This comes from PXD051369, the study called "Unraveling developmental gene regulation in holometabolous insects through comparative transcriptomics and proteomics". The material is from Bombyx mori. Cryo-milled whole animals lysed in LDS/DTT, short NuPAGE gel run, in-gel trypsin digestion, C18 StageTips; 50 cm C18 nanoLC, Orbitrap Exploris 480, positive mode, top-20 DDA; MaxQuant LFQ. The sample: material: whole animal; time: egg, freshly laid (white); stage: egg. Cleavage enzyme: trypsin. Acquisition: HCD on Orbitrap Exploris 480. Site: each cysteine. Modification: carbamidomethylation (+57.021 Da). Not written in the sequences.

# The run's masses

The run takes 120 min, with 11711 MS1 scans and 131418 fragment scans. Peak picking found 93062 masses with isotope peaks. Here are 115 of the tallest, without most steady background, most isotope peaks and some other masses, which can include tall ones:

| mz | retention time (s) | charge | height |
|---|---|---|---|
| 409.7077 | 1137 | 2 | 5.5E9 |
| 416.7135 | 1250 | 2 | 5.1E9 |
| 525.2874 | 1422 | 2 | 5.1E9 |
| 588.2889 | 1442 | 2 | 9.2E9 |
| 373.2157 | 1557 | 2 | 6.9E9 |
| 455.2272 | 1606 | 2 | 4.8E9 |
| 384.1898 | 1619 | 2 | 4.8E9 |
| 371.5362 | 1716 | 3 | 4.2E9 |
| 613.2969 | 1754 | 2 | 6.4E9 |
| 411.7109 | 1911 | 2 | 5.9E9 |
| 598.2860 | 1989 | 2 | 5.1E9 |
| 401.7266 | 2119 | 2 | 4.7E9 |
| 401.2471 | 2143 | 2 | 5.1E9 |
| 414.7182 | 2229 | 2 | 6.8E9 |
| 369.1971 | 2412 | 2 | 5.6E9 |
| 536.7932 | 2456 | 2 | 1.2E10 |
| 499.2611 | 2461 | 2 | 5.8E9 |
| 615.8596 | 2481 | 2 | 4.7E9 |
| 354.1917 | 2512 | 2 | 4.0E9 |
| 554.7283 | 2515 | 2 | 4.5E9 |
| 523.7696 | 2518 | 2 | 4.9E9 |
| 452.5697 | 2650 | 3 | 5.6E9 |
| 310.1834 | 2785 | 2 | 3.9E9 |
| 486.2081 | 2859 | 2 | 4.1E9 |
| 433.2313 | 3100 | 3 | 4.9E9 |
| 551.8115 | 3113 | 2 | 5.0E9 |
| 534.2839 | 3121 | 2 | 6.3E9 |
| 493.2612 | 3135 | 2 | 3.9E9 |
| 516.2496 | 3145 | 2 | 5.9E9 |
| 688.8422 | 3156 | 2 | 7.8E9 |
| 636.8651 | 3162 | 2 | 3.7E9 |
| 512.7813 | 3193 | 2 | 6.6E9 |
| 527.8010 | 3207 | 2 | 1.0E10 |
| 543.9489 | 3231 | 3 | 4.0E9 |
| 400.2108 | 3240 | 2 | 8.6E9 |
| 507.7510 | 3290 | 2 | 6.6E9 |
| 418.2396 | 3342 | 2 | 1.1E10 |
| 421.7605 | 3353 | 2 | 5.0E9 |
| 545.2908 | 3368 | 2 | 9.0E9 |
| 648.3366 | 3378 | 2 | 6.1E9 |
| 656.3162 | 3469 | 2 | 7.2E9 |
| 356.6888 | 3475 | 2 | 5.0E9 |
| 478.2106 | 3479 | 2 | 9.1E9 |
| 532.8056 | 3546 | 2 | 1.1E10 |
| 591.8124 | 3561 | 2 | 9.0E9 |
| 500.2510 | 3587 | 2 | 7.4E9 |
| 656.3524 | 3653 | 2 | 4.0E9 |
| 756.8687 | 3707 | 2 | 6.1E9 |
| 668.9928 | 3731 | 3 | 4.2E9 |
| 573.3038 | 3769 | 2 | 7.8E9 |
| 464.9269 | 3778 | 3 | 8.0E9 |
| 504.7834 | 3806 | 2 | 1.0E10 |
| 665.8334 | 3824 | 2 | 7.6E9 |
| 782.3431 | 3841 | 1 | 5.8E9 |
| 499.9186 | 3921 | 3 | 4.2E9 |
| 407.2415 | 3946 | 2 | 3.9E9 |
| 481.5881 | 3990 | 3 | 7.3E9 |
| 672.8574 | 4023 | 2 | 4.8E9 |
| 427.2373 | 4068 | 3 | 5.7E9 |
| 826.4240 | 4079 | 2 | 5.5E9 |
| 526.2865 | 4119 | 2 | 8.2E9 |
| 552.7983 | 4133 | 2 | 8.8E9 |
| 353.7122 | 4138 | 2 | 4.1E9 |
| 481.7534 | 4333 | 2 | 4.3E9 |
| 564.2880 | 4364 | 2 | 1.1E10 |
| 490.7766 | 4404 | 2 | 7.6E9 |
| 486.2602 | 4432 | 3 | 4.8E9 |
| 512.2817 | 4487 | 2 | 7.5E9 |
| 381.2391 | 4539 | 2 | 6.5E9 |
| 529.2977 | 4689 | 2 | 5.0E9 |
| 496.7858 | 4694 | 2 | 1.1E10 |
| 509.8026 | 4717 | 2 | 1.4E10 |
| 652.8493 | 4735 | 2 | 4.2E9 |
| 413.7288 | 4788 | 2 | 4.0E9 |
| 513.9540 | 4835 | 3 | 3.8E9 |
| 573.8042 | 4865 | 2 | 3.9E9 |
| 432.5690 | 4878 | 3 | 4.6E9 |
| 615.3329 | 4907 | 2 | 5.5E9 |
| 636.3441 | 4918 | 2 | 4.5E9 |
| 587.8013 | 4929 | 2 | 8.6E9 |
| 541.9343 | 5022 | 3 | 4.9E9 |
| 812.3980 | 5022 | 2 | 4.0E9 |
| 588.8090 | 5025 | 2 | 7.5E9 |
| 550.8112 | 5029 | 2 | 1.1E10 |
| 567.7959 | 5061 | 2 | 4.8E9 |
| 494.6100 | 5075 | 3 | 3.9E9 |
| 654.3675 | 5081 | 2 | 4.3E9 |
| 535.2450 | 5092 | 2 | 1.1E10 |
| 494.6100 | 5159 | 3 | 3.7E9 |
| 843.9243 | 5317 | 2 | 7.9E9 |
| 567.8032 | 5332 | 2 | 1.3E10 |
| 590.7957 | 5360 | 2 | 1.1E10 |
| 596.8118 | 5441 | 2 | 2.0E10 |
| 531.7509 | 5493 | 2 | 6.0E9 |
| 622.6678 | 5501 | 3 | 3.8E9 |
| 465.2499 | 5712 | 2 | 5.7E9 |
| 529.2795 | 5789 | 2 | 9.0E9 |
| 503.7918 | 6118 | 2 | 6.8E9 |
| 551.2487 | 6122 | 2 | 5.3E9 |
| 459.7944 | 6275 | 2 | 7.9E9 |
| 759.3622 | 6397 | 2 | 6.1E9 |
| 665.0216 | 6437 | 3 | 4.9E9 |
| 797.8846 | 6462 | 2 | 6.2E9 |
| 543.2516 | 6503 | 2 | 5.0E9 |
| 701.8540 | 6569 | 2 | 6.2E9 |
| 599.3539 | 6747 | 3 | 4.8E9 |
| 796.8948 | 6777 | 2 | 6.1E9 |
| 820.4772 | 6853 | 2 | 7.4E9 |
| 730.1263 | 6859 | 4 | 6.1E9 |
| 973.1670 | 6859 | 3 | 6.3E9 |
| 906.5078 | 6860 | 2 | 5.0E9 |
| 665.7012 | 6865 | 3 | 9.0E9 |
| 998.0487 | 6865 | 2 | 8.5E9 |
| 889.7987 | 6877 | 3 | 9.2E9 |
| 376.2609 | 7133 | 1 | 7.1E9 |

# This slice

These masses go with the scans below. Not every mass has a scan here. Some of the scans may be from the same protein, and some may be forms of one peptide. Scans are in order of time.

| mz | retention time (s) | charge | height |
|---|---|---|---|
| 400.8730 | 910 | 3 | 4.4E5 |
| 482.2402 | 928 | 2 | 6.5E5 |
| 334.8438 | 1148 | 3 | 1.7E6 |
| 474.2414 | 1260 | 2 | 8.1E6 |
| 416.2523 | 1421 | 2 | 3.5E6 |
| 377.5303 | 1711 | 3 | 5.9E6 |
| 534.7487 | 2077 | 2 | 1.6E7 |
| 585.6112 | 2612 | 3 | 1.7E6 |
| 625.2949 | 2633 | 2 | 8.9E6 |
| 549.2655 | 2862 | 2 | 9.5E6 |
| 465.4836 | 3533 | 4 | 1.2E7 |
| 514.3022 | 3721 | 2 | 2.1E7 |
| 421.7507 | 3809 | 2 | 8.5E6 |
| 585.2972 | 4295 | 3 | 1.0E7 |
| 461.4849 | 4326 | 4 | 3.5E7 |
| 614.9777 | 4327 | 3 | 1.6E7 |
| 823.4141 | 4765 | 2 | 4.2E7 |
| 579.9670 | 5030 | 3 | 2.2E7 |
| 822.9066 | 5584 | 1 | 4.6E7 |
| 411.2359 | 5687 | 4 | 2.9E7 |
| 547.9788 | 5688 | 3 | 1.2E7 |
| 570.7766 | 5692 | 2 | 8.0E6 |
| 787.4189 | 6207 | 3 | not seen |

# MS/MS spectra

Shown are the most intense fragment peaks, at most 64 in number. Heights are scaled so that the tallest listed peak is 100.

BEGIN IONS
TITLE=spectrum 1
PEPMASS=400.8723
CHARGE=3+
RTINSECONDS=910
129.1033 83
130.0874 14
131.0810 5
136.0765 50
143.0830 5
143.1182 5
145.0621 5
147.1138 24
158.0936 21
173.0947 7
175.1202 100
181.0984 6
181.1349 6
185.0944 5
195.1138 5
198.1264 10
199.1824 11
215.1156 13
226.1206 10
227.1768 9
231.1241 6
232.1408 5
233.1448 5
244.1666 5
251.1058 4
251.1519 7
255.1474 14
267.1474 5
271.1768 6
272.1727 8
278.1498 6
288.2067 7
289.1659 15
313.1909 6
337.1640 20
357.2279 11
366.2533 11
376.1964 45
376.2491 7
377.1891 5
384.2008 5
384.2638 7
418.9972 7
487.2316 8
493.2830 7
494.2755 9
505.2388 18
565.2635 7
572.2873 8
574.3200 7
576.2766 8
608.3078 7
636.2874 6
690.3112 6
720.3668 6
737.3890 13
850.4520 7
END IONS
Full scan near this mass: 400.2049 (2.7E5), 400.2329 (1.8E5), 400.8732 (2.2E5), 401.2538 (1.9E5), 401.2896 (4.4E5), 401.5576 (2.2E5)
Annotation:
m/z 175.1202: y1
m/z 232.1408: y2
m/z 289.1659: y3
m/z 376.1964: y4
m/z 505.2388: y5
m/z 576.2766: y6
m/z 690.3112: y7
m/z 313.1909: b3
m/z 158.0936: y1-NH3
m/z 215.1156: y2-NH3
m/z 487.2316: y5-H2O
m/z 198.1264: b2-H2O
m/z 493.2830: b5-H2O
m/z 608.3078: b6-NH3
Top candidate: KSPPTNAESGGR
Confidence: 0.99
Other contenders: none in contention

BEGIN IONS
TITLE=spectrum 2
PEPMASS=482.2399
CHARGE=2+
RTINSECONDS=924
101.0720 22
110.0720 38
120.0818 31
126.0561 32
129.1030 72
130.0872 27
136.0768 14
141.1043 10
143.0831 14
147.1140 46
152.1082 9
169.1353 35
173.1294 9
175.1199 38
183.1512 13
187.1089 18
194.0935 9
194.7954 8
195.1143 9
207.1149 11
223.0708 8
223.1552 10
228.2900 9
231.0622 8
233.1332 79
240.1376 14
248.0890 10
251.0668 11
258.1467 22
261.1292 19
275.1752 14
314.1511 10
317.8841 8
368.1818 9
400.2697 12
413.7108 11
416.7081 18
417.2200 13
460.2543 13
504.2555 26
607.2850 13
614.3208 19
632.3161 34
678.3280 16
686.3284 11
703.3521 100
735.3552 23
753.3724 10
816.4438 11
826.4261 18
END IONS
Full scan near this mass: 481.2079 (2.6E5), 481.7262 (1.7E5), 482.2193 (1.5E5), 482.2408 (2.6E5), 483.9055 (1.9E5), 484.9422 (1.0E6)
Annotation:
m/z 175.1199: y1
m/z 417.2200: y3
m/z 504.2555: y4
m/z 632.3161: y5
m/z 703.3521: y6
m/z 816.4438: y7
m/z 261.1292: b2
m/z 686.3284: y6-NH3
m/z 314.1511: b3-H2O
m/z 233.1332: a2
m/z 101.0720: immonium Q
Top candidate: M[Oxidation]IAQSQNR
Confidence: 0.99
Other contenders: none in contention

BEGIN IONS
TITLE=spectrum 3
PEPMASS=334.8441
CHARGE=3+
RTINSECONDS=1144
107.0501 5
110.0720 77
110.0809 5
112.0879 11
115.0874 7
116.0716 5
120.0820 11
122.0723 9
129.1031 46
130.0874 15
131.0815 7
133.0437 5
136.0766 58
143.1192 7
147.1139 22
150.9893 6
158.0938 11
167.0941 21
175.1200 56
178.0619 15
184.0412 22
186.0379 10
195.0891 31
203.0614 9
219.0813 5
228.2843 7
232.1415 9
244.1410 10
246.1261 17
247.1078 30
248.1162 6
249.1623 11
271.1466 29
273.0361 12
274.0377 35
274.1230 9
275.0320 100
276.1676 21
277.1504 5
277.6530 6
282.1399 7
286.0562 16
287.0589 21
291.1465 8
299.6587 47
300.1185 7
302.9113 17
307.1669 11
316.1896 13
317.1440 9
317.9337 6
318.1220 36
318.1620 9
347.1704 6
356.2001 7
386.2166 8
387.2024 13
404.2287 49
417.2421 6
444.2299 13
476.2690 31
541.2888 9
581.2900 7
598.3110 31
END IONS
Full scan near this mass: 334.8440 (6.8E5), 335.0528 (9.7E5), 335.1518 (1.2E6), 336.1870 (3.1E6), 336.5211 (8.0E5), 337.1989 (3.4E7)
Annotation:
m/z 175.1200: y1
m/z 276.1676: y2
m/z 404.2287: y3
m/z 541.2888: y4
m/z 271.1466: y4^2
m/z 598.3110: y5
m/z 299.6587: y5^2
m/z 356.2001: y6^2
m/z 158.0938: y1-NH3
m/z 386.2166: y3-H2O
m/z 274.1230: b2-H2O
m/z 387.2024: b3-H2O
m/z 444.2299: b4-H2O
m/z 581.2900: b5-H2O
m/z 291.1465: b5-H2O^2
m/z 110.0720: immonium H
m/z 112.0879: immonium R-NH3
m/z 136.0766: immonium Y
Top candidate: QYIGHQTR
Confidence: 0.99
Other contenders: none in contention

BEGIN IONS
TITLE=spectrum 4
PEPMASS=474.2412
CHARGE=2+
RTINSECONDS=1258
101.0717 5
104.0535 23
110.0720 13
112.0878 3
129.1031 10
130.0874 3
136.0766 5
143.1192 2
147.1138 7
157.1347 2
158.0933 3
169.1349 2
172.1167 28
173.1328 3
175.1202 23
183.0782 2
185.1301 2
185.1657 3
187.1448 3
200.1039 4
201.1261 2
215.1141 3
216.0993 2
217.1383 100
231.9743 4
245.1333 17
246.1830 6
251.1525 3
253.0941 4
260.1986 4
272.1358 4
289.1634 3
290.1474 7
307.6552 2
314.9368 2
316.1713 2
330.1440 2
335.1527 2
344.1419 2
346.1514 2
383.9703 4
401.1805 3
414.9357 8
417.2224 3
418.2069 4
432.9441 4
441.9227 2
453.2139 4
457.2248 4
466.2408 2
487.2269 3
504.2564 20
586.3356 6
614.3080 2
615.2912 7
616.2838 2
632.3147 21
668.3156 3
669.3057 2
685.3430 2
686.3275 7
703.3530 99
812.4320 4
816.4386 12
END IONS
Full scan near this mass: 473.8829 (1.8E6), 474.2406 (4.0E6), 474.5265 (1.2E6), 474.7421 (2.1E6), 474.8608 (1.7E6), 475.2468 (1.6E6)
Relative to scan 2, this peptide measures about 16.00 Da lighter. Recurring here: that scan's y1, y3, y4, y5, y6 and y7. Shifted by that mass: that scan's b2 to 245.1333.
Annotation:
m/z 175.1202: y1
m/z 289.1634: y2
m/z 417.2224: y3
m/z 504.2564: y4
m/z 632.3147: y5
m/z 703.3530: y6
m/z 816.4386: y7
m/z 245.1333: b2
m/z 316.1713: b3
m/z 158.0933: y1-NH3
m/z 272.1358: y2-NH3
m/z 487.2269: y4-NH3
m/z 614.3080: y5-H2O
m/z 615.2912: y5-NH3
m/z 307.6552: y5-H2O^2
m/z 685.3430: y6-H2O
m/z 686.3275: y6-NH3
m/z 217.1383: a2
m/z 157.1347: IA-CO internal
m/z 185.1301: IA internal
m/z 200.1039: AQ internal
m/z 216.0993: QS internal
m/z 330.1440: SQN internal
m/z 101.0717: immonium Q
m/z 104.0535: immonium M
m/z 112.0878: immonium R-NH3
Top candidate: MIAQSQNR
Confidence: 0.99
Other contenders: none in contention

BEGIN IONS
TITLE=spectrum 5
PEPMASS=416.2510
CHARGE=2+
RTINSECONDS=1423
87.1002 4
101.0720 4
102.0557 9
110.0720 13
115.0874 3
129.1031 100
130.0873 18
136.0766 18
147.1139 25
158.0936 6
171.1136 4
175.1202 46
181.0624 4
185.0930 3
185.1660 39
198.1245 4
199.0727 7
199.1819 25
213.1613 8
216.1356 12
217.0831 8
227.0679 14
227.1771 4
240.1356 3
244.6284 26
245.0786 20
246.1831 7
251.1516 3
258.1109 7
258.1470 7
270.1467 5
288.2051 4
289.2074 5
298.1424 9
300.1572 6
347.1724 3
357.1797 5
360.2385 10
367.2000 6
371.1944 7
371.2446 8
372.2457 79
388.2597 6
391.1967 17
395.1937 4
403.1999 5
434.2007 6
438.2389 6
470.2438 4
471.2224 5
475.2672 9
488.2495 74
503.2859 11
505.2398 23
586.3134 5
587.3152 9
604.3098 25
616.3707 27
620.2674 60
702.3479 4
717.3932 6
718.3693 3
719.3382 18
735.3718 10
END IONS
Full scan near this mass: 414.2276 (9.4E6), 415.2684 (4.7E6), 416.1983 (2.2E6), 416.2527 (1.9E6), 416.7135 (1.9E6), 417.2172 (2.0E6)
Annotation:
m/z 147.1139: y1
m/z 246.1831: y2
m/z 388.2597: y4
m/z 503.2859: y5
m/z 616.3707: y6
m/z 216.1356: b2
m/z 258.1470: b5^2
m/z 129.1031: y1-H2O
m/z 130.0873: y1-NH3
m/z 198.1245: b2-H2O
Top candidate: SKIDAAVK
Confidence: 0.90
Other contenders: none in contention
Probable second peptide in the scan: IVDASGDR/2 at m/z 416.71, with y1 175.1202, b2 213.1613, y3 347.1724, y4 434.2007, y5 505.2398, y6 620.2674, y7 719.3382

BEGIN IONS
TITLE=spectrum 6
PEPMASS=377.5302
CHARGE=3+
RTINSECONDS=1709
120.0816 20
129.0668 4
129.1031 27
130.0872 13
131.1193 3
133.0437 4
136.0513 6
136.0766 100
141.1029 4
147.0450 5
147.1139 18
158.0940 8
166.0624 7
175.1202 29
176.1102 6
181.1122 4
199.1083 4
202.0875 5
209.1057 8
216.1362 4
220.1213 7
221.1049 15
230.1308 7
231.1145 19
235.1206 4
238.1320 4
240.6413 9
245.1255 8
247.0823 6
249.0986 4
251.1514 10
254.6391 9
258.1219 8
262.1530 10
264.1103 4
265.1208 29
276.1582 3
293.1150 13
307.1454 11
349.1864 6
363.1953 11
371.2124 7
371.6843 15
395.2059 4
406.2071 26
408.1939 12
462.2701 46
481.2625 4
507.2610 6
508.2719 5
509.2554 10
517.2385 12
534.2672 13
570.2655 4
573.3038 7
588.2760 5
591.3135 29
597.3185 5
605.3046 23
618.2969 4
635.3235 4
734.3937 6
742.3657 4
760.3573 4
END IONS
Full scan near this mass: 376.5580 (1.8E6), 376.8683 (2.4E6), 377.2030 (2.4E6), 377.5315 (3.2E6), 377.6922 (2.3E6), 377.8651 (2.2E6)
Annotation:
m/z 175.1202: y1
m/z 262.1530: y2
m/z 349.1864: y3
m/z 406.2071: y4
m/z 534.2672: y5
m/z 605.3046: y6
m/z 742.3657: y7
m/z 371.6843: y7^2
m/z 597.3185: b5
m/z 363.1953: b6^2
m/z 158.0940: y1-NH3
m/z 245.1255: y2-NH3
m/z 517.2385: y5-NH3
m/z 588.2760: y6-NH3
m/z 371.2124: b3-H2O
m/z 508.2719: b4-H2O
m/z 509.2554: b4-NH3
m/z 254.6391: b4-H2O^2
m/z 120.0816: immonium F
Top candidate: QFIHAQGSSR
Confidence: 0.99
Other contenders: none in contention

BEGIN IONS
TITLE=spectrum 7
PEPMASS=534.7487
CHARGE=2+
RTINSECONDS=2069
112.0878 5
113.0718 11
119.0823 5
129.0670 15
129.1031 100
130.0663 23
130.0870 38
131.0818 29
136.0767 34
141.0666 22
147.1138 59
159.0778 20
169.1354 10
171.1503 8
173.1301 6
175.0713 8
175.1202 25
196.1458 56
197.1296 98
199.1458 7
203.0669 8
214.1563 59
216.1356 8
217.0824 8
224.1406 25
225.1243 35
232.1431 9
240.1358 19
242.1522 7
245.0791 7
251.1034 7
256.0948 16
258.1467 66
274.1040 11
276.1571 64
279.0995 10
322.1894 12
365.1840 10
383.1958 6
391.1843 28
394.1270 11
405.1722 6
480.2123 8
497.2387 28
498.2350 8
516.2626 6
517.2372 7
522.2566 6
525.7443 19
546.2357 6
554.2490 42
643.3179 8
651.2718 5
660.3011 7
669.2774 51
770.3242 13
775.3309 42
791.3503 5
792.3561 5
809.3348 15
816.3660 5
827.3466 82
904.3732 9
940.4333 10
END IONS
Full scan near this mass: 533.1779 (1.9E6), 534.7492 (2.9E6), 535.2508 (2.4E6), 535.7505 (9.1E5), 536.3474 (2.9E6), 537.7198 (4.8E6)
Annotation:
m/z 147.1138: y1
m/z 276.1571: y2
m/z 391.1843: y3
m/z 554.2490: y4
m/z 669.2774: y5
m/z 770.3242: y6
m/z 827.3466: y7
m/z 940.4333: y8
m/z 242.1522: b2
m/z 129.1031: y1-H2O
m/z 130.0870: y1-NH3
m/z 258.1467: y2-H2O
m/z 651.2718: y5-H2O
m/z 809.3348: y7-H2O
m/z 405.1722: y7-H2O^2
m/z 224.1406: b2-H2O
m/z 225.1243: b2-NH3
m/z 383.1958: b4-NH3
m/z 497.2387: b5-H2O
m/z 660.3011: b6-H2O
m/z 775.3309: b7-H2O
m/z 904.3732: b8-H2O
m/z 214.1563: a2
m/z 525.7443: precursor-H2O^2
m/z 131.0818: GT-CO internal
m/z 141.0666: GT-H2O internal
m/z 159.0778: GT internal
m/z 217.0824: TD internal
m/z 245.0791: DE internal
m/z 251.1034: DY-CO internal
m/z 256.0948: GTD-H2O internal
m/z 274.1040: GTD internal
m/z 279.0995: DY internal
m/z 394.1270: DYD internal
m/z 136.0767: immonium Y
Top candidate: QLGTDYDEK
Confidence: 0.99
Other contenders: none in contention

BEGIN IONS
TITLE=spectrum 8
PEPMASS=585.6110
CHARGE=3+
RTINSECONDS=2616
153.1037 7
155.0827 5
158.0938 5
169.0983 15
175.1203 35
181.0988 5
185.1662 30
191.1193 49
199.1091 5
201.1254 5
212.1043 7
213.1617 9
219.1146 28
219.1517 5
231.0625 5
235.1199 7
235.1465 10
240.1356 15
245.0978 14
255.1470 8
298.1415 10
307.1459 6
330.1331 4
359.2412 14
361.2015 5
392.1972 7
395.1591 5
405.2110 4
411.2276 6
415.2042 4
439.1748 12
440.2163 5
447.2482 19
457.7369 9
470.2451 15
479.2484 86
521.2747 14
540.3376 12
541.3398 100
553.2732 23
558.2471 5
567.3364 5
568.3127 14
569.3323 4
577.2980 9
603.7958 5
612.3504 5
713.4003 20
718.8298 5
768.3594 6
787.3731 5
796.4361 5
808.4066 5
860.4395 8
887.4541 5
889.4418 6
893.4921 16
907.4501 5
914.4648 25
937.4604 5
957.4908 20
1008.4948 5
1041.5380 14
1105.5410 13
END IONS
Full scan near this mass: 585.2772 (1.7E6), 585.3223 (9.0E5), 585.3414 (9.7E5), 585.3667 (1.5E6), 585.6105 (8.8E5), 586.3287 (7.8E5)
Annotation:
m/z 175.1203: y1
m/z 405.2110: y3
m/z 808.4066: y6
m/z 937.4604: y7
m/z 1008.4948: y8
m/z 1105.5410: y9
m/z 553.2732: y9^2
m/z 603.7958: y10^2
m/z 718.8298: y12^2
m/z 768.3594: y13^2
m/z 219.1146: b2
m/z 158.0938: y1-NH3
m/z 1041.5380: y9-CH4SO
m/z 521.2747: y9-CH4SO^2
m/z 415.2042: b4-H2O
m/z 191.1193: a2
m/z 298.1415: PAE internal
m/z 330.1331: VDD internal
Top candidate: AFVDDTPAEQM[Oxidation]KTER via the M+1 peak
Confidence: 0.99
Other contenders: none in contention

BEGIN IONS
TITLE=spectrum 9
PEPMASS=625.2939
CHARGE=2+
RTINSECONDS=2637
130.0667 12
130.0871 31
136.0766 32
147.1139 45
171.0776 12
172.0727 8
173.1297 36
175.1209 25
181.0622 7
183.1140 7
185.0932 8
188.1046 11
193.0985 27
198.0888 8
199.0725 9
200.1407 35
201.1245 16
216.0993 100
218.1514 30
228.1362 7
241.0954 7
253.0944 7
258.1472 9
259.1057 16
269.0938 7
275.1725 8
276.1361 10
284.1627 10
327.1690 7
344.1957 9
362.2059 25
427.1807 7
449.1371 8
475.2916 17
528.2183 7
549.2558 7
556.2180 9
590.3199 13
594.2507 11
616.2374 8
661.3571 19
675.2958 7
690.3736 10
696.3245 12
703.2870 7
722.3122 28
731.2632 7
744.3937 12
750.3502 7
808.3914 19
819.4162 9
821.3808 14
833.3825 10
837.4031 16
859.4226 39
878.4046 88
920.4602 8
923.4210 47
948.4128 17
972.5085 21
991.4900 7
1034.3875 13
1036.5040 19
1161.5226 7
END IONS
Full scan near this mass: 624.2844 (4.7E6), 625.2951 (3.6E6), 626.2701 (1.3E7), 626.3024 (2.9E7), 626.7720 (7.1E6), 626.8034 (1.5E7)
Annotation:
m/z 175.1209: y1
m/z 594.2507: y4
m/z 722.3122: y5
m/z 821.3808: y6
m/z 878.4046: y7
m/z 991.4900: y8
m/z 259.1057: b3
m/z 241.0954: b3-H2O
Top candidate: GSNIGVQCCVR
Confidence: 0.99
Other contenders: none in contention

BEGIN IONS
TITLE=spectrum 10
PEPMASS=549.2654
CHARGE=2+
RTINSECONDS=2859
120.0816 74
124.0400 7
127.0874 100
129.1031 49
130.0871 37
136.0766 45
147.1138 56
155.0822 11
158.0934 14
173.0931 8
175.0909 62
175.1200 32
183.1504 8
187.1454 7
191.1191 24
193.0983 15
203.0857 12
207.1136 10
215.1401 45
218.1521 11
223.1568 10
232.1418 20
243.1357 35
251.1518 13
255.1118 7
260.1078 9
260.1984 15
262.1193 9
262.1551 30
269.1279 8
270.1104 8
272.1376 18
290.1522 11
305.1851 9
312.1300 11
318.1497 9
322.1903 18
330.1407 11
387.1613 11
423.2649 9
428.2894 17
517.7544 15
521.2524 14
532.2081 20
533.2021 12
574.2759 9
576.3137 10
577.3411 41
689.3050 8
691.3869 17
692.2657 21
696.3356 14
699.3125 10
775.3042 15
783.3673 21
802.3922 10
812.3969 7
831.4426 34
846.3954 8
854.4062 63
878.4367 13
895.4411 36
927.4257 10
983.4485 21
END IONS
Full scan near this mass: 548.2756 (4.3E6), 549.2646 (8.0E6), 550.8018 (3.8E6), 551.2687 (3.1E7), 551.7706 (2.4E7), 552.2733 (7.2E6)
Annotation:
m/z 147.1138: y1
m/z 260.1984: y2
m/z 423.2649: y3
m/z 577.3411: y5
m/z 691.3869: y6
m/z 895.4411: y8
m/z 203.0857: b2
m/z 260.1078: b3
m/z 129.1031: y1-H2O
m/z 130.0871: y1-NH3
m/z 831.4426: y8-CH4SO
m/z 175.0909: a2
m/z 269.1279: NPG internal
m/z 318.1497: PGY internal
m/z 136.0766: immonium Y
Top candidate: AMGM[Oxidation]NPGYLK
Confidence: 0.99
Other contenders: none in contention

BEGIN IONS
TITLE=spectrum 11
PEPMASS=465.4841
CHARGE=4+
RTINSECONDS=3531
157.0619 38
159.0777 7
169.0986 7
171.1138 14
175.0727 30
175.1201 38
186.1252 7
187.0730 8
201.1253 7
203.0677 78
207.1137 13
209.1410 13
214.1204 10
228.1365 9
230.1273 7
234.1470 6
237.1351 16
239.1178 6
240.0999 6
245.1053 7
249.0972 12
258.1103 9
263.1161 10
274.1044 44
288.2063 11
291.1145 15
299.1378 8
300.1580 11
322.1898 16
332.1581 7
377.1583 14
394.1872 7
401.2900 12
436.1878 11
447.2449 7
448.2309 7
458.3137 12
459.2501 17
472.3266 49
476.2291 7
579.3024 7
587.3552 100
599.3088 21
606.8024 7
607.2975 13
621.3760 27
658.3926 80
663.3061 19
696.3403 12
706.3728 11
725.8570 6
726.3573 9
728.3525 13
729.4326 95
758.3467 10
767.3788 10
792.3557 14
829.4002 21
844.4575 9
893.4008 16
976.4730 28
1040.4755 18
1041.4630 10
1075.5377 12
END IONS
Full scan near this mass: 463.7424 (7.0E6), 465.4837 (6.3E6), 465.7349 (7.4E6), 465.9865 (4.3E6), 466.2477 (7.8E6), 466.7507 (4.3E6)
Annotation:
m/z 175.1201: y1
m/z 322.1898: y2
m/z 459.2501: y3
m/z 230.1273: y3^2
m/z 663.3061: y5
m/z 332.1581: y5^2
m/z 792.3557: y6
m/z 893.4008: y7
m/z 1040.4755: y8
m/z 171.1138: b2
m/z 228.1365: b3
m/z 599.3088: y5-CH4SO
m/z 300.1580: y5-CH4SO^2
m/z 728.3525: y6-CH4SO
m/z 829.4002: y7-CH4SO
m/z 976.4730: y8-CH4SO
m/z 1075.5377: y9-CH4SO
m/z 758.3467: y12-NH3^2
Top candidate: IGGVQQHVFTEGM[Oxidation]HFR
Confidence: 0.99
Other contenders: none in contention
Probable second peptide in the scan: SDAADALLR/2 at m/z 466.25, with b2 203.0677, b3 274.1044, y2 288.2063, y3 401.2900, y4 472.3266, y5 587.3552, y6 658.3926, y7 729.4326, y8 844.4575

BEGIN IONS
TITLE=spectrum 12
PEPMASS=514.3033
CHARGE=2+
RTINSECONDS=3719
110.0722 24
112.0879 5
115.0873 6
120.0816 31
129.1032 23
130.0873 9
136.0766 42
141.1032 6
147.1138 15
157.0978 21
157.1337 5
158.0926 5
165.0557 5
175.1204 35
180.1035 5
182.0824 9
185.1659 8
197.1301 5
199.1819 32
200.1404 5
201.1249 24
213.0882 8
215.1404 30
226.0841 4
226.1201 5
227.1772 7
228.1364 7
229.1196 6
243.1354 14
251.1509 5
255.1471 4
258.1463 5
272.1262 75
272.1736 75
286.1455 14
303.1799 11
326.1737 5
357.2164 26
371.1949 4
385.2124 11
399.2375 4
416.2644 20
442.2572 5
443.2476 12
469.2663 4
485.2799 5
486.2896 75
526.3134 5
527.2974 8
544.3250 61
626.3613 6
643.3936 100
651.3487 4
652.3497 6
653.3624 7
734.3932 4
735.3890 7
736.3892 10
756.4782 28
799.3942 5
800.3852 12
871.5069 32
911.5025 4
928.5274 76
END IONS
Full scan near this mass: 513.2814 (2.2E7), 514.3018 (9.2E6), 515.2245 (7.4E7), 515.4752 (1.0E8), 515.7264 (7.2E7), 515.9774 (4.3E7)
Annotation:
m/z 175.1204: y1
m/z 303.1799: y2
m/z 416.2644: y3
m/z 544.3250: y4
m/z 643.3936: y5
m/z 756.4782: y6
m/z 871.5069: y7
m/z 928.5274: y8
m/z 157.0978: b2
m/z 272.1262: b3
m/z 385.2124: b4
m/z 158.0926: y1-NH3
m/z 399.2375: y3-NH3
m/z 526.3134: y4-H2O
m/z 527.2974: y4-NH3
m/z 626.3613: y5-NH3
m/z 911.5025: y8-NH3
m/z 129.1032: a2
m/z 357.2164: a4
m/z 200.1404: VQ-CO internal
m/z 201.1249: DI-CO internal
m/z 228.1364: VQ internal
m/z 229.1196: DI internal
m/z 112.0879: immonium R-NH3
Top candidate: VGDIVQLQR
Confidence: 0.99
Other contenders: none in contention

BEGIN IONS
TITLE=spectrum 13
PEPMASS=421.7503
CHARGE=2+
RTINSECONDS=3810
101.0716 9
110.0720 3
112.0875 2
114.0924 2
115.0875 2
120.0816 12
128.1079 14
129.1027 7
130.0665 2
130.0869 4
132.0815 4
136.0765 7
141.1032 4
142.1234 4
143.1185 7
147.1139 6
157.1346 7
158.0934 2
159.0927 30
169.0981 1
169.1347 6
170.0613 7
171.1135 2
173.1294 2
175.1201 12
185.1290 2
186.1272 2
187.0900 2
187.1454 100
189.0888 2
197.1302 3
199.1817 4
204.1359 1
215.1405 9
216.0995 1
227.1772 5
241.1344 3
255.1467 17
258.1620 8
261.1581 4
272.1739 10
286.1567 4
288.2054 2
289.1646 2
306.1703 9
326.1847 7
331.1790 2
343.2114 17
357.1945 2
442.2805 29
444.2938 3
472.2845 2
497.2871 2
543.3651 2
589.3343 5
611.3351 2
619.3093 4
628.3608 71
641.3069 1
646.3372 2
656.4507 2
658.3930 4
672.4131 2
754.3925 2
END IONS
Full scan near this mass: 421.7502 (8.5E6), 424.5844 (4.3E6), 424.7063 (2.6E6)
Annotation:
m/z 175.1201: y1
m/z 272.1739: y2
m/z 343.2114: y3
m/z 442.2805: y4
m/z 628.3608: y5
m/z 215.1405: b2
m/z 158.0934: y1-NH3
m/z 255.1467: y2-NH3
m/z 326.1847: y3-NH3
m/z 611.3351: y5-NH3
m/z 306.1703: y5-NH3^2
m/z 197.1302: b2-H2O
m/z 187.1454: a2
m/z 141.1032: AP-CO internal
m/z 143.1185: VA-CO internal
m/z 169.0981: AP internal
m/z 171.1135: VA internal
m/z 258.1620: WV-CO internal
m/z 286.1567: WV internal
m/z 357.1945: WVA internal
m/z 112.0875: immonium R-NH3
m/z 159.0927: immonium W
Top candidate: TIWVAPR
Confidence: 0.90
Other contenders: none in contention

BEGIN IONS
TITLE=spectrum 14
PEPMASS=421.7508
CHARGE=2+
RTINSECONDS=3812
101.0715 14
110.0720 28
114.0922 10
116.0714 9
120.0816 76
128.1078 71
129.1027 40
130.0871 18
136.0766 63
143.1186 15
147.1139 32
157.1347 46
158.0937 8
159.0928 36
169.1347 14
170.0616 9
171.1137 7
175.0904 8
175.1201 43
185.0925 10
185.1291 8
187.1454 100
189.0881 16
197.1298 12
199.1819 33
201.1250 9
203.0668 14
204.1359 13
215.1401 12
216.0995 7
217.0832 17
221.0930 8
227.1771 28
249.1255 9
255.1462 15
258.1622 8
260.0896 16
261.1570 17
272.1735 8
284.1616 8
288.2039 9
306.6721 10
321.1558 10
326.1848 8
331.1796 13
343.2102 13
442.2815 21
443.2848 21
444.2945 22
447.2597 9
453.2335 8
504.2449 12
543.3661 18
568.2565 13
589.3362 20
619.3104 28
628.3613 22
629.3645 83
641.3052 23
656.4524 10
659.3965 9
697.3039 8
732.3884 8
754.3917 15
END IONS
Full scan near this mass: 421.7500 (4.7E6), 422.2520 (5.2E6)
Same precursor as scan 13 and at about the same time. Shared peaks include that scan's b2, y1, y2, y3, y4 and y5.
Annotation:
m/z 175.1201: y1
m/z 272.1735: y2
m/z 343.2102: y3
m/z 442.2815: y4
m/z 628.3613: y5
m/z 215.1401: b2
m/z 158.0937: y1-NH3
m/z 255.1462: y2-NH3
m/z 326.1848: y3-NH3
m/z 197.1298: b2-H2O
m/z 187.1454: a2
m/z 159.0928: immonium W
Top candidate: TIWVAPR
Confidence: 0.90
Other contenders: none in contention

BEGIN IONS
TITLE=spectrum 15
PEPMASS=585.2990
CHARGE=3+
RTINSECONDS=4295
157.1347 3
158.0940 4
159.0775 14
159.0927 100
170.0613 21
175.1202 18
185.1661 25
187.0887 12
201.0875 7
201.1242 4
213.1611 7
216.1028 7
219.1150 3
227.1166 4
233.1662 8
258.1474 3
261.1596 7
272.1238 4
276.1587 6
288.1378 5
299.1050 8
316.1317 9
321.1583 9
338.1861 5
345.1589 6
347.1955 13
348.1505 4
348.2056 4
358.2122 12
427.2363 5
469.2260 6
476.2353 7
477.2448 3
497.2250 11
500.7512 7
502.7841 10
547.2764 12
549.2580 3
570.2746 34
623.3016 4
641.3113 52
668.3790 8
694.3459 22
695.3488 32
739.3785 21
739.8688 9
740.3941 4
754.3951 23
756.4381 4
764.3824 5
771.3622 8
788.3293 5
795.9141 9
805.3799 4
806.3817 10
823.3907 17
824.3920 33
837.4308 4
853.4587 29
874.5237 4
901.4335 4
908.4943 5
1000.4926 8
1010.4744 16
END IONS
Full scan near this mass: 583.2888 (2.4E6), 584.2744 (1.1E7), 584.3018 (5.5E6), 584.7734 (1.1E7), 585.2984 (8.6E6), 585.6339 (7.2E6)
Annotation:
m/z 175.1202: y1
m/z 338.1861: y2
m/z 469.2260: y3
m/z 570.2746: y4
m/z 641.3113: y5
m/z 321.1583: y5^2
m/z 754.3951: y6
m/z 901.4335: y7
m/z 771.3622: y13^2
m/z 213.1611: b2
m/z 668.3790: b6
m/z 853.4587: b8
m/z 427.2363: b8^2
m/z 1000.4926: b9
m/z 500.7512: b9^2
m/z 158.0940: y1-NH3
m/z 623.3016: y5-H2O
m/z 837.4308: y7-CH4SO
m/z 185.1661: a2
Top candidate: VLSRPDANM[Oxidation]LATMYR
Confidence: 0.99
Other contenders: none in contention
Probable second peptide in the scan: SAWEFAEAEK/2 at m/z 584.27, with b2 159.0775, y2 276.1587, b3 345.1589, y3 347.1955, y4 476.2353, y5 547.2764, y6 694.3459, y7 823.3907

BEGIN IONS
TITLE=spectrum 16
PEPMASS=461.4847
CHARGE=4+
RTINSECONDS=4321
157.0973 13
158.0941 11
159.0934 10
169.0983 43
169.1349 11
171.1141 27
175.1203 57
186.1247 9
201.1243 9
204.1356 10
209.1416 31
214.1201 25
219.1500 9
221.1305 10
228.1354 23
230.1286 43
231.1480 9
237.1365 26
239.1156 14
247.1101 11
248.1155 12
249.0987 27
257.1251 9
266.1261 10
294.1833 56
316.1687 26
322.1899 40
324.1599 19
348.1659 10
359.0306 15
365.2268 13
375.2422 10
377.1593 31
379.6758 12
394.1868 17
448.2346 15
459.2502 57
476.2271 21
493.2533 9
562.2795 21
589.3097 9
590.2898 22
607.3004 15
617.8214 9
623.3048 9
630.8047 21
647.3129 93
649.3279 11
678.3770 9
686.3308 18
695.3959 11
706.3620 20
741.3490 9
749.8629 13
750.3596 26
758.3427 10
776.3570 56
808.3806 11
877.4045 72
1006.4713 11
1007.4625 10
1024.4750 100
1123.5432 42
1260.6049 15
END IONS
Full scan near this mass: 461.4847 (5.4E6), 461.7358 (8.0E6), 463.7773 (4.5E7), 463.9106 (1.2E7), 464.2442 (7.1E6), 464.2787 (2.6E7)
Against scan 11, the neutral mass is about 16.00 Da lighter. The peaks in common include that scan's b2, b3, y1, y2, y3 and y3^2. Moved by the same mass, divided by the ion's charge: scan 11's y5 to 647.3129, y5^2 to 324.1599, y6 to 776.3570, y7 to 877.4045, y8 to 1024.4750.
Annotation:
m/z 175.1203: y1
m/z 322.1899: y2
m/z 459.2502: y3
m/z 230.1286: y3^2
m/z 590.2898: y4
m/z 647.3129: y5
m/z 324.1599: y5^2
m/z 776.3570: y6
m/z 877.4045: y7
m/z 1024.4750: y8
m/z 1123.5432: y9
m/z 562.2795: y9^2
m/z 1260.6049: y10
m/z 630.8047: y10^2
m/z 171.1141: b2
m/z 228.1354: b3
m/z 158.0941: y1-NH3
m/z 758.3427: y6-H2O
m/z 379.6758: y6-H2O^2
m/z 1006.4713: y8-H2O
m/z 749.8629: y12-H2O^2
m/z 157.0973: GV internal
m/z 209.1416: HV-CO internal
m/z 214.1201: GGV internal
m/z 237.1365: HV internal
m/z 257.1251: QQ internal
m/z 266.1261: QH internal
m/z 394.1868: QQH internal
m/z 493.2533: VQQH internal
Top candidate: IGGVQQHVFTEGMHFR
Confidence: 0.99
Other contenders: none in contention

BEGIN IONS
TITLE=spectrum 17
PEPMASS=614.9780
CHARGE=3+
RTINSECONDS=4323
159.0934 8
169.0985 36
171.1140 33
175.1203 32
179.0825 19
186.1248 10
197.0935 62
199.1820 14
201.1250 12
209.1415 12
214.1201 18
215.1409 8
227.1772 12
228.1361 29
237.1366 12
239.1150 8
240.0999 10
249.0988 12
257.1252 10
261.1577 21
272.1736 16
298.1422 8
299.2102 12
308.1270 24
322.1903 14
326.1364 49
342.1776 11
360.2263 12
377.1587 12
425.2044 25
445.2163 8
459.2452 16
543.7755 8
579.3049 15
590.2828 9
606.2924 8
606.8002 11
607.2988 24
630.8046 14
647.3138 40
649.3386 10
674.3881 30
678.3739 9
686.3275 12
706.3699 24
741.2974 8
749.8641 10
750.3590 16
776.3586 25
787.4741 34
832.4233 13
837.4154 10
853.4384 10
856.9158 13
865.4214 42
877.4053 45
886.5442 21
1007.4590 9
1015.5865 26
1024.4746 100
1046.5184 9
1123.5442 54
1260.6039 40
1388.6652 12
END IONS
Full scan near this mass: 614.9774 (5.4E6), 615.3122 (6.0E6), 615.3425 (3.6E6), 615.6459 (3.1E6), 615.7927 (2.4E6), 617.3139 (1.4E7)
The same neutral mass as scan 16, in a different charge state and at about the same time. Shared peaks include scan 16's y3, y5, y6, y7, y8, y9, y10 and y10^2.
Annotation:
m/z 175.1203: y1
m/z 322.1903: y2
m/z 459.2452: y3
m/z 647.3138: y5
m/z 776.3586: y6
m/z 877.4053: y7
m/z 1024.4746: y8
m/z 1123.5442: y9
m/z 1260.6039: y10
m/z 630.8046: y10^2
m/z 1388.6652: y11
m/z 865.4214: y15^2
m/z 171.1140: b2
m/z 228.1361: b3
m/z 686.3275: y11-NH3^2
m/z 749.8641: y12-H2O^2
m/z 750.3590: y12-NH3^2
m/z 856.9158: y15-NH3^2
m/z 209.1415: HV-CO internal
m/z 214.1201: GGV internal
m/z 237.1366: HV internal
m/z 257.1252: QQ internal
m/z 342.1776: GGVQ internal
Top candidate: IGGVQQHVFTEGMHFR
Confidence: 0.99
Other contenders: none in contention

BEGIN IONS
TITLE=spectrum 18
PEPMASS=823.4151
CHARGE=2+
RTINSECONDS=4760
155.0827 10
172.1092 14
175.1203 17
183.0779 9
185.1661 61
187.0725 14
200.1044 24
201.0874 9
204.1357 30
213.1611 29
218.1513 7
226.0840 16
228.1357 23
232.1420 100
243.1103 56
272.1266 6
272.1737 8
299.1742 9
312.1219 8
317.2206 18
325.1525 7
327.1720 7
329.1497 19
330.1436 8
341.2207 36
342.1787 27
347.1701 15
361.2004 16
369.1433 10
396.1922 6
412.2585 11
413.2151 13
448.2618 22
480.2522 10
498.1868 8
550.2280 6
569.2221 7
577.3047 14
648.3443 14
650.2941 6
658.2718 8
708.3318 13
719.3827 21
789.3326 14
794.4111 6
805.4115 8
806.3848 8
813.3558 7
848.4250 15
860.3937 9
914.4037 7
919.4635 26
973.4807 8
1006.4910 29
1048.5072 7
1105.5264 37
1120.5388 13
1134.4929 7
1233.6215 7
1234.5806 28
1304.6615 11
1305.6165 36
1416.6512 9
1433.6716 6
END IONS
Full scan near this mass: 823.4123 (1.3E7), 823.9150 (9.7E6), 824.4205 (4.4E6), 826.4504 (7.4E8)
Annotation:
m/z 204.1357: y2
m/z 317.2206: y3
m/z 448.2618: y4
m/z 577.3047: y5
m/z 648.3443: y6
m/z 719.3827: y7
m/z 848.4250: y8
m/z 919.4635: y9
m/z 1048.5072: y10
m/z 1105.5264: y11
m/z 1234.5806: y12
m/z 1305.6165: y13
m/z 1433.6716: y14
m/z 213.1611: b2
m/z 341.2207: b3
m/z 412.2585: b4
m/z 1416.6512: y14-NH3
m/z 708.3318: y14-H2O^2
m/z 185.1661: a2
m/z 172.1092: QA-CO internal
m/z 183.0779: AE-H2O internal
m/z 187.0725: EG internal
m/z 200.1044: QA internal
m/z 201.0874: AE internal
m/z 228.1357: VQ internal
m/z 272.1266: AEA internal
m/z 299.1742: VQA internal
m/z 329.1497: QAE internal
Top candidate: IVQAEGEAEAAEMLGK
Confidence: 0.99
Other contenders: none in contention

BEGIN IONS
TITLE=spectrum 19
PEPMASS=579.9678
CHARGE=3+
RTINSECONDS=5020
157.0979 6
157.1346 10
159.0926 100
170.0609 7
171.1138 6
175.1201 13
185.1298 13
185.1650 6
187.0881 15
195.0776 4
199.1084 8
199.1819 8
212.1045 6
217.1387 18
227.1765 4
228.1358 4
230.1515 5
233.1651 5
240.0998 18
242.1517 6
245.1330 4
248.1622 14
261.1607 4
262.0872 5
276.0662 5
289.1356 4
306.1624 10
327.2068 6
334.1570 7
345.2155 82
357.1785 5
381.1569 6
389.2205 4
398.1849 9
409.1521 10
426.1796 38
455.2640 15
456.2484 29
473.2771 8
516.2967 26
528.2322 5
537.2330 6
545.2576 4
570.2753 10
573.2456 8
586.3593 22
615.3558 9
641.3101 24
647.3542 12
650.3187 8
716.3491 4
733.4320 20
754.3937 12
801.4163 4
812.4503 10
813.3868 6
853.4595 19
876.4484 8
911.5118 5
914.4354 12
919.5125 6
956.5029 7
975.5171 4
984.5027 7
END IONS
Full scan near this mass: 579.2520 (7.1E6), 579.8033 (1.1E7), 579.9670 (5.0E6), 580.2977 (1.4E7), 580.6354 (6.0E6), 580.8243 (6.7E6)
Relative to scan 15, this peptide measures about 15.99 Da lighter. Recurring here: that scan's b8, y1, y4, y5 and y6. Moved by the same mass: that scan's b9 to 984.5027.
Annotation:
m/z 175.1201: y1
m/z 570.2753: y4
m/z 641.3101: y5
m/z 754.3937: y6
m/z 853.4595: b8
m/z 984.5027: b9
m/z 185.1650: a2
m/z 956.5029: a9
Top candidate: VLSRPDANMLATMYR
Confidence: 0.90
Other contenders: none in contention

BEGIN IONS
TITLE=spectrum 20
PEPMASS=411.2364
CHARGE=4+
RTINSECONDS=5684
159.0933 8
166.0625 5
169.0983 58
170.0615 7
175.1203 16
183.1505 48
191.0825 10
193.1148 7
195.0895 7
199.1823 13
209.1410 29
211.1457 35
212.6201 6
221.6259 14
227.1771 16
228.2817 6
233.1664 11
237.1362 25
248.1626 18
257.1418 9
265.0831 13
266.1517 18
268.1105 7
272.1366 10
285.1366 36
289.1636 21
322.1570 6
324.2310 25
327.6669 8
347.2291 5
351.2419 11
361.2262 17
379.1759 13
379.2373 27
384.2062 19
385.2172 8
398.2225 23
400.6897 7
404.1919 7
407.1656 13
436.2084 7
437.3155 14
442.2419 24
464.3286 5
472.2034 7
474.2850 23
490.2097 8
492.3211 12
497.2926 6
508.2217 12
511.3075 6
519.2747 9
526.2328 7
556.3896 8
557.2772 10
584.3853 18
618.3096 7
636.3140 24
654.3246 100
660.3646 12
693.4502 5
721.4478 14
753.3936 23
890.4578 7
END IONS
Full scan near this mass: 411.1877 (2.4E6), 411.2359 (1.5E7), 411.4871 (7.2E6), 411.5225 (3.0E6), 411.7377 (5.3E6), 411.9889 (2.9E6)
Annotation:
m/z 248.1626: y2
m/z 385.2172: y3
m/z 193.1148: y3^2
m/z 442.2419: y4
m/z 221.6259: y4^2
m/z 557.2772: y5
m/z 654.3246: y6
m/z 327.6669: y6^2
m/z 753.3936: y7
m/z 890.4578: y8
m/z 384.2062: y10^3
m/z 169.0983: b2
m/z 266.1517: b3
m/z 379.2373: b4
m/z 492.3211: b5
m/z 212.6201: y4-H2O^2
m/z 636.3140: y6-H2O
m/z 361.2262: b4-H2O
m/z 351.2419: a4
m/z 464.3286: a5
m/z 324.2310: PLL internal
m/z 398.2225: LFH internal
m/z 437.3155: PLLL internal
m/z 497.2926: LFHV internal
m/z 508.2217: PDGHT internal
m/z 511.3075: LLFH internal
m/z 584.3853: PLLLF internal
m/z 721.4478: PLLLFH internal
Top candidate: PAPLLLFHVPDGHTK
Confidence: 0.99
Other contenders: none in contention

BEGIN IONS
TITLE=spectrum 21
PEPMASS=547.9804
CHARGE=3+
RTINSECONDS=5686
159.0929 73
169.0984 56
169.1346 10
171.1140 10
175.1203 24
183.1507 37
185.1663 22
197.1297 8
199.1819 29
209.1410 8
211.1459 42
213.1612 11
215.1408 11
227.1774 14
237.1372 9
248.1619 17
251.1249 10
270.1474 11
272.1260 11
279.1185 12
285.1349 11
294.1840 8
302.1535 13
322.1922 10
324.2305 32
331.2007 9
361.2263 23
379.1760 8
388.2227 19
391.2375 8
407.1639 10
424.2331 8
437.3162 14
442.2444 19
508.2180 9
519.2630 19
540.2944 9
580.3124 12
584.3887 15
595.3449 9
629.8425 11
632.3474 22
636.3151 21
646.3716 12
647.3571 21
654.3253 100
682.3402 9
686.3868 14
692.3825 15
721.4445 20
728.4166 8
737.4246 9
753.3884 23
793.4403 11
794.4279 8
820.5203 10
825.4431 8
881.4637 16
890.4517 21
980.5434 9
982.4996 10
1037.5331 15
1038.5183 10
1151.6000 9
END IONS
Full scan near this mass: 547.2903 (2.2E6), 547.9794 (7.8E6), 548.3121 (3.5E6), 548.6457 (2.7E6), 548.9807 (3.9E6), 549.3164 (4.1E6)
Same neutral mass as scan 20, in a different charge state and at about the same time. Shared peaks include scan 20's b2, y2, y4, y6, y7 and y8.
Annotation:
m/z 248.1619: y2
m/z 442.2444: y4
m/z 654.3253: y6
m/z 753.3884: y7
m/z 890.4517: y8
m/z 1037.5331: y9
m/z 519.2630: y9^2
m/z 632.3474: y11^2
m/z 737.4246: y13^2
m/z 169.0984: b2
m/z 424.2331: y4-H2O
m/z 636.3151: y6-H2O
m/z 728.4166: y13-H2O^2
m/z 361.2263: b4-H2O
m/z 324.2305: PLL internal
m/z 437.3162: PLLL internal
m/z 508.2180: PDGHT internal
m/z 584.3887: PLLLF internal
m/z 721.4445: PLLLFH internal
Top candidate: PAPLLLFHVPDGHTK
Confidence: 0.98
Other contenders: none in contention

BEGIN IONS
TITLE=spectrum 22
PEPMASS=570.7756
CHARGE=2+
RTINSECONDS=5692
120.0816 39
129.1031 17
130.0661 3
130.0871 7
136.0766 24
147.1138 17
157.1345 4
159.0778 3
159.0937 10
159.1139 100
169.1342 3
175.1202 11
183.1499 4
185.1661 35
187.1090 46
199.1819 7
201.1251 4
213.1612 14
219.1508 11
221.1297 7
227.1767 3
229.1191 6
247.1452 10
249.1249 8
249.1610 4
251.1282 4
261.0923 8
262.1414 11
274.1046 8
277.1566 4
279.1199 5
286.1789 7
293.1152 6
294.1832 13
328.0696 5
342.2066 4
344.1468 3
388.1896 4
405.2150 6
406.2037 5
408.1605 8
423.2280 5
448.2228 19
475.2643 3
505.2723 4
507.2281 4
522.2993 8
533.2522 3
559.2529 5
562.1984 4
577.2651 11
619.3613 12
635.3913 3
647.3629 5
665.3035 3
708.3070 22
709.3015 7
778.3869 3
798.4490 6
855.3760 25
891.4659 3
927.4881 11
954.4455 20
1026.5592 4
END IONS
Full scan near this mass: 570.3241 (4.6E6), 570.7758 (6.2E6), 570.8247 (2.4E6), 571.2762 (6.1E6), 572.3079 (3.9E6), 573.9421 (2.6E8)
Annotation:
m/z 147.1138: y1
m/z 262.1414: y2
m/z 448.2228: y3
m/z 577.2651: y4
m/z 708.3070: y5
m/z 855.3760: y6
m/z 954.4455: y7
m/z 187.1090: b2
m/z 286.1789: b3
m/z 129.1031: y1-H2O
m/z 130.0871: y1-NH3
m/z 559.2529: y4-H2O
m/z 159.1139: a2
m/z 219.1508: VF-CO internal
m/z 247.1452: VF internal
m/z 261.0923: ME internal
m/z 279.1199: FM internal
m/z 408.1605: FME internal
m/z 507.2281: VFME internal
m/z 562.1984: MEWD internal
m/z 120.0816: immonium F
m/z 159.0937: immonium W
Top candidate: SVVFMEWDK
Confidence: 0.99
Other contenders: none in contention
Probable second peptide in the scan: IVEYIVEFK/2 at m/z 570.32, with b2 213.1612, y2 294.1832, b3 342.2066, y3 423.2280, b4 505.2723, y4 522.2993, y6 798.4490, y7 927.4881, y8 1026.5592

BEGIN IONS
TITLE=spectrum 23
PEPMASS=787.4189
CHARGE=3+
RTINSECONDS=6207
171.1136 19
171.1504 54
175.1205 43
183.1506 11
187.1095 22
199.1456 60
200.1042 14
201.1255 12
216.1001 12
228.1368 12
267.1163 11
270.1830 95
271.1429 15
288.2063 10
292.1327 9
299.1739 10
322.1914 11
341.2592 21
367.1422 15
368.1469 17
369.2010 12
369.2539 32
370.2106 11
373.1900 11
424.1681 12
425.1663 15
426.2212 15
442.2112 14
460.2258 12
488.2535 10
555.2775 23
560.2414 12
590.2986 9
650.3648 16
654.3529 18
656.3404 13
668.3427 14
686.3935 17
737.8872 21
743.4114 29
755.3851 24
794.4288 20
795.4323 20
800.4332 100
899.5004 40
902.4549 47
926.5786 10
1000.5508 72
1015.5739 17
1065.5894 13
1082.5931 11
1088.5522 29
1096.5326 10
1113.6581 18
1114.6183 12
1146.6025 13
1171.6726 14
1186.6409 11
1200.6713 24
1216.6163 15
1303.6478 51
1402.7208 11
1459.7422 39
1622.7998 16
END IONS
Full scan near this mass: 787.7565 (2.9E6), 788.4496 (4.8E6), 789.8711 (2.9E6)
Annotation:
m/z 175.1205: y1
m/z 369.2010: y3
m/z 426.2212: y4
m/z 755.3851: y7
m/z 902.4549: y8
m/z 1088.5522: y10
m/z 1216.6163: y11
m/z 1303.6478: y12
m/z 1402.7208: y13
m/z 1459.7422: y14
m/z 1622.7998: y15
m/z 199.1456: b2
m/z 270.1830: b3
m/z 369.2539: b4
m/z 171.1504: a2
m/z 341.2592: a4
m/z 200.1042: GAA internal
m/z 228.1368: VGA internal
m/z 271.1429: GAAA internal
m/z 292.1327: AYG internal
m/z 299.1739: VGAA internal
Top candidate: VVAVVGAAAYGVSQSVFTVEGGHR
Confidence: 0.99
Other contenders: none in contention
Probable second peptide in the scan: SVWSLTVGGPATELR/2 at m/z 786.93, with b2 187.1095, y2 288.2063, b3 373.1900, b4 460.2258, y6 686.3935, y7 743.4114, y8 800.4332, y9 899.5004, y10 1000.5508, y12 1200.6713

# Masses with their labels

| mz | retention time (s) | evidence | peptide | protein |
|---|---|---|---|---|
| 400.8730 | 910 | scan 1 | KSPPTNAESGGR | Bifunctional glutamate/proline--tRNA ligase (A0A8R2HP68) |
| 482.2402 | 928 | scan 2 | M[Oxidation]IAQSQNR | Prohibitin (Q2F5N1) |
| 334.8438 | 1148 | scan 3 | QYIGHQTR | Bifunctional glutamate/proline--tRNA ligase (A0A8R2HP68) |
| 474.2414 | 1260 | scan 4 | MIAQSQNR | Prohibitin (Q2F5N1) |
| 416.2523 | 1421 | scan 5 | SKIDAAVK | Bifunctional glutamate/proline--tRNA ligase (A0A8R2HP68) |
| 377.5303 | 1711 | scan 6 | QFIHAQGSSR | Bifunctional glutamate/proline--tRNA ligase (A0A8R2HP68) |
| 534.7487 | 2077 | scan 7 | QLGTDYDEK | Prohibitin (Q2F5N1) |
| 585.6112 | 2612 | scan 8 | AFVDDTPAEQM[Oxidation]KTER via the M+1 peak | Bifunctional glutamate/proline--tRNA ligase (A0A8R2HP68) |
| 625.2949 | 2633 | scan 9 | GSNIGVQCCVR | Bifunctional glutamate/proline--tRNA ligase (A0A8R2HP68) |
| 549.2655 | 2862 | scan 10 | AMGM[Oxidation]NPGYLK | Prohibitin (Q2F5N1) |
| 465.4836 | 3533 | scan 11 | IGGVQQHVFTEGM[Oxidation]HFR | Prohibitin (Q2F5N1) |
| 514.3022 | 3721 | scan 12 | VGDIVQLQR | Bifunctional glutamate/proline--tRNA ligase (A0A8R2HP68) |
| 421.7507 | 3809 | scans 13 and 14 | TIWVAPR | Bifunctional glutamate/proline--tRNA ligase (A0A8R2HP68) |
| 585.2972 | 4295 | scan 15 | VLSRPDANM[Oxidation]LATMYR | Prohibitin (Q2F5N1) |
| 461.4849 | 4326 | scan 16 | IGGVQQHVFTEGMHFR | Prohibitin (Q2F5N1) |
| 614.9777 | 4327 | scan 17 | IGGVQQHVFTEGMHFR | Prohibitin (Q2F5N1) |
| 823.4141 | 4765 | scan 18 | IVQAEGEAEAAEMLGK | Prohibitin (Q2F5N1) |
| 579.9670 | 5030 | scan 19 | VLSRPDANMLATMYR | Prohibitin (Q2F5N1) |
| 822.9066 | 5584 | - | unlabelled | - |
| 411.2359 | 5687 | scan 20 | PAPLLLFHVPDGHTK | Bifunctional glutamate/proline--tRNA ligase (A0A8R2HP68) |
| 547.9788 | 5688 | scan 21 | PAPLLLFHVPDGHTK | Bifunctional glutamate/proline--tRNA ligase (A0A8R2HP68) |
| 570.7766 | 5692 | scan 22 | SVVFMEWDK | Bifunctional glutamate/proline--tRNA ligase (A0A8R2HP68) |
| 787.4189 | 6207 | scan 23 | VVAVVGAAAYGVSQSVFTVEGGHR | Prohibitin (Q2F5N1) |

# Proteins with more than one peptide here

- Scans 1, 3, 5, 6, 8, 9, 12, 13, 14, 20, 21 and 22: 10 peptides of Bifunctional glutamate/proline--tRNA ligase (A0A8R2HP68). These scans cover residues 176-187, 295-309, 335-345, 479-497, 549-555, 649-656, 672-680, 700-714 and 833-840 of its 1541 residues.
- Scans 2, 4, 7, 10, 11, 15, 16, 17, 18, 19 and 23: 7 peptides of Prohibitin (693108, Q2F5N1). These scans cover residues 27-50, 57-72, 109-132, 226-251 and 264-271 of its 299 residues.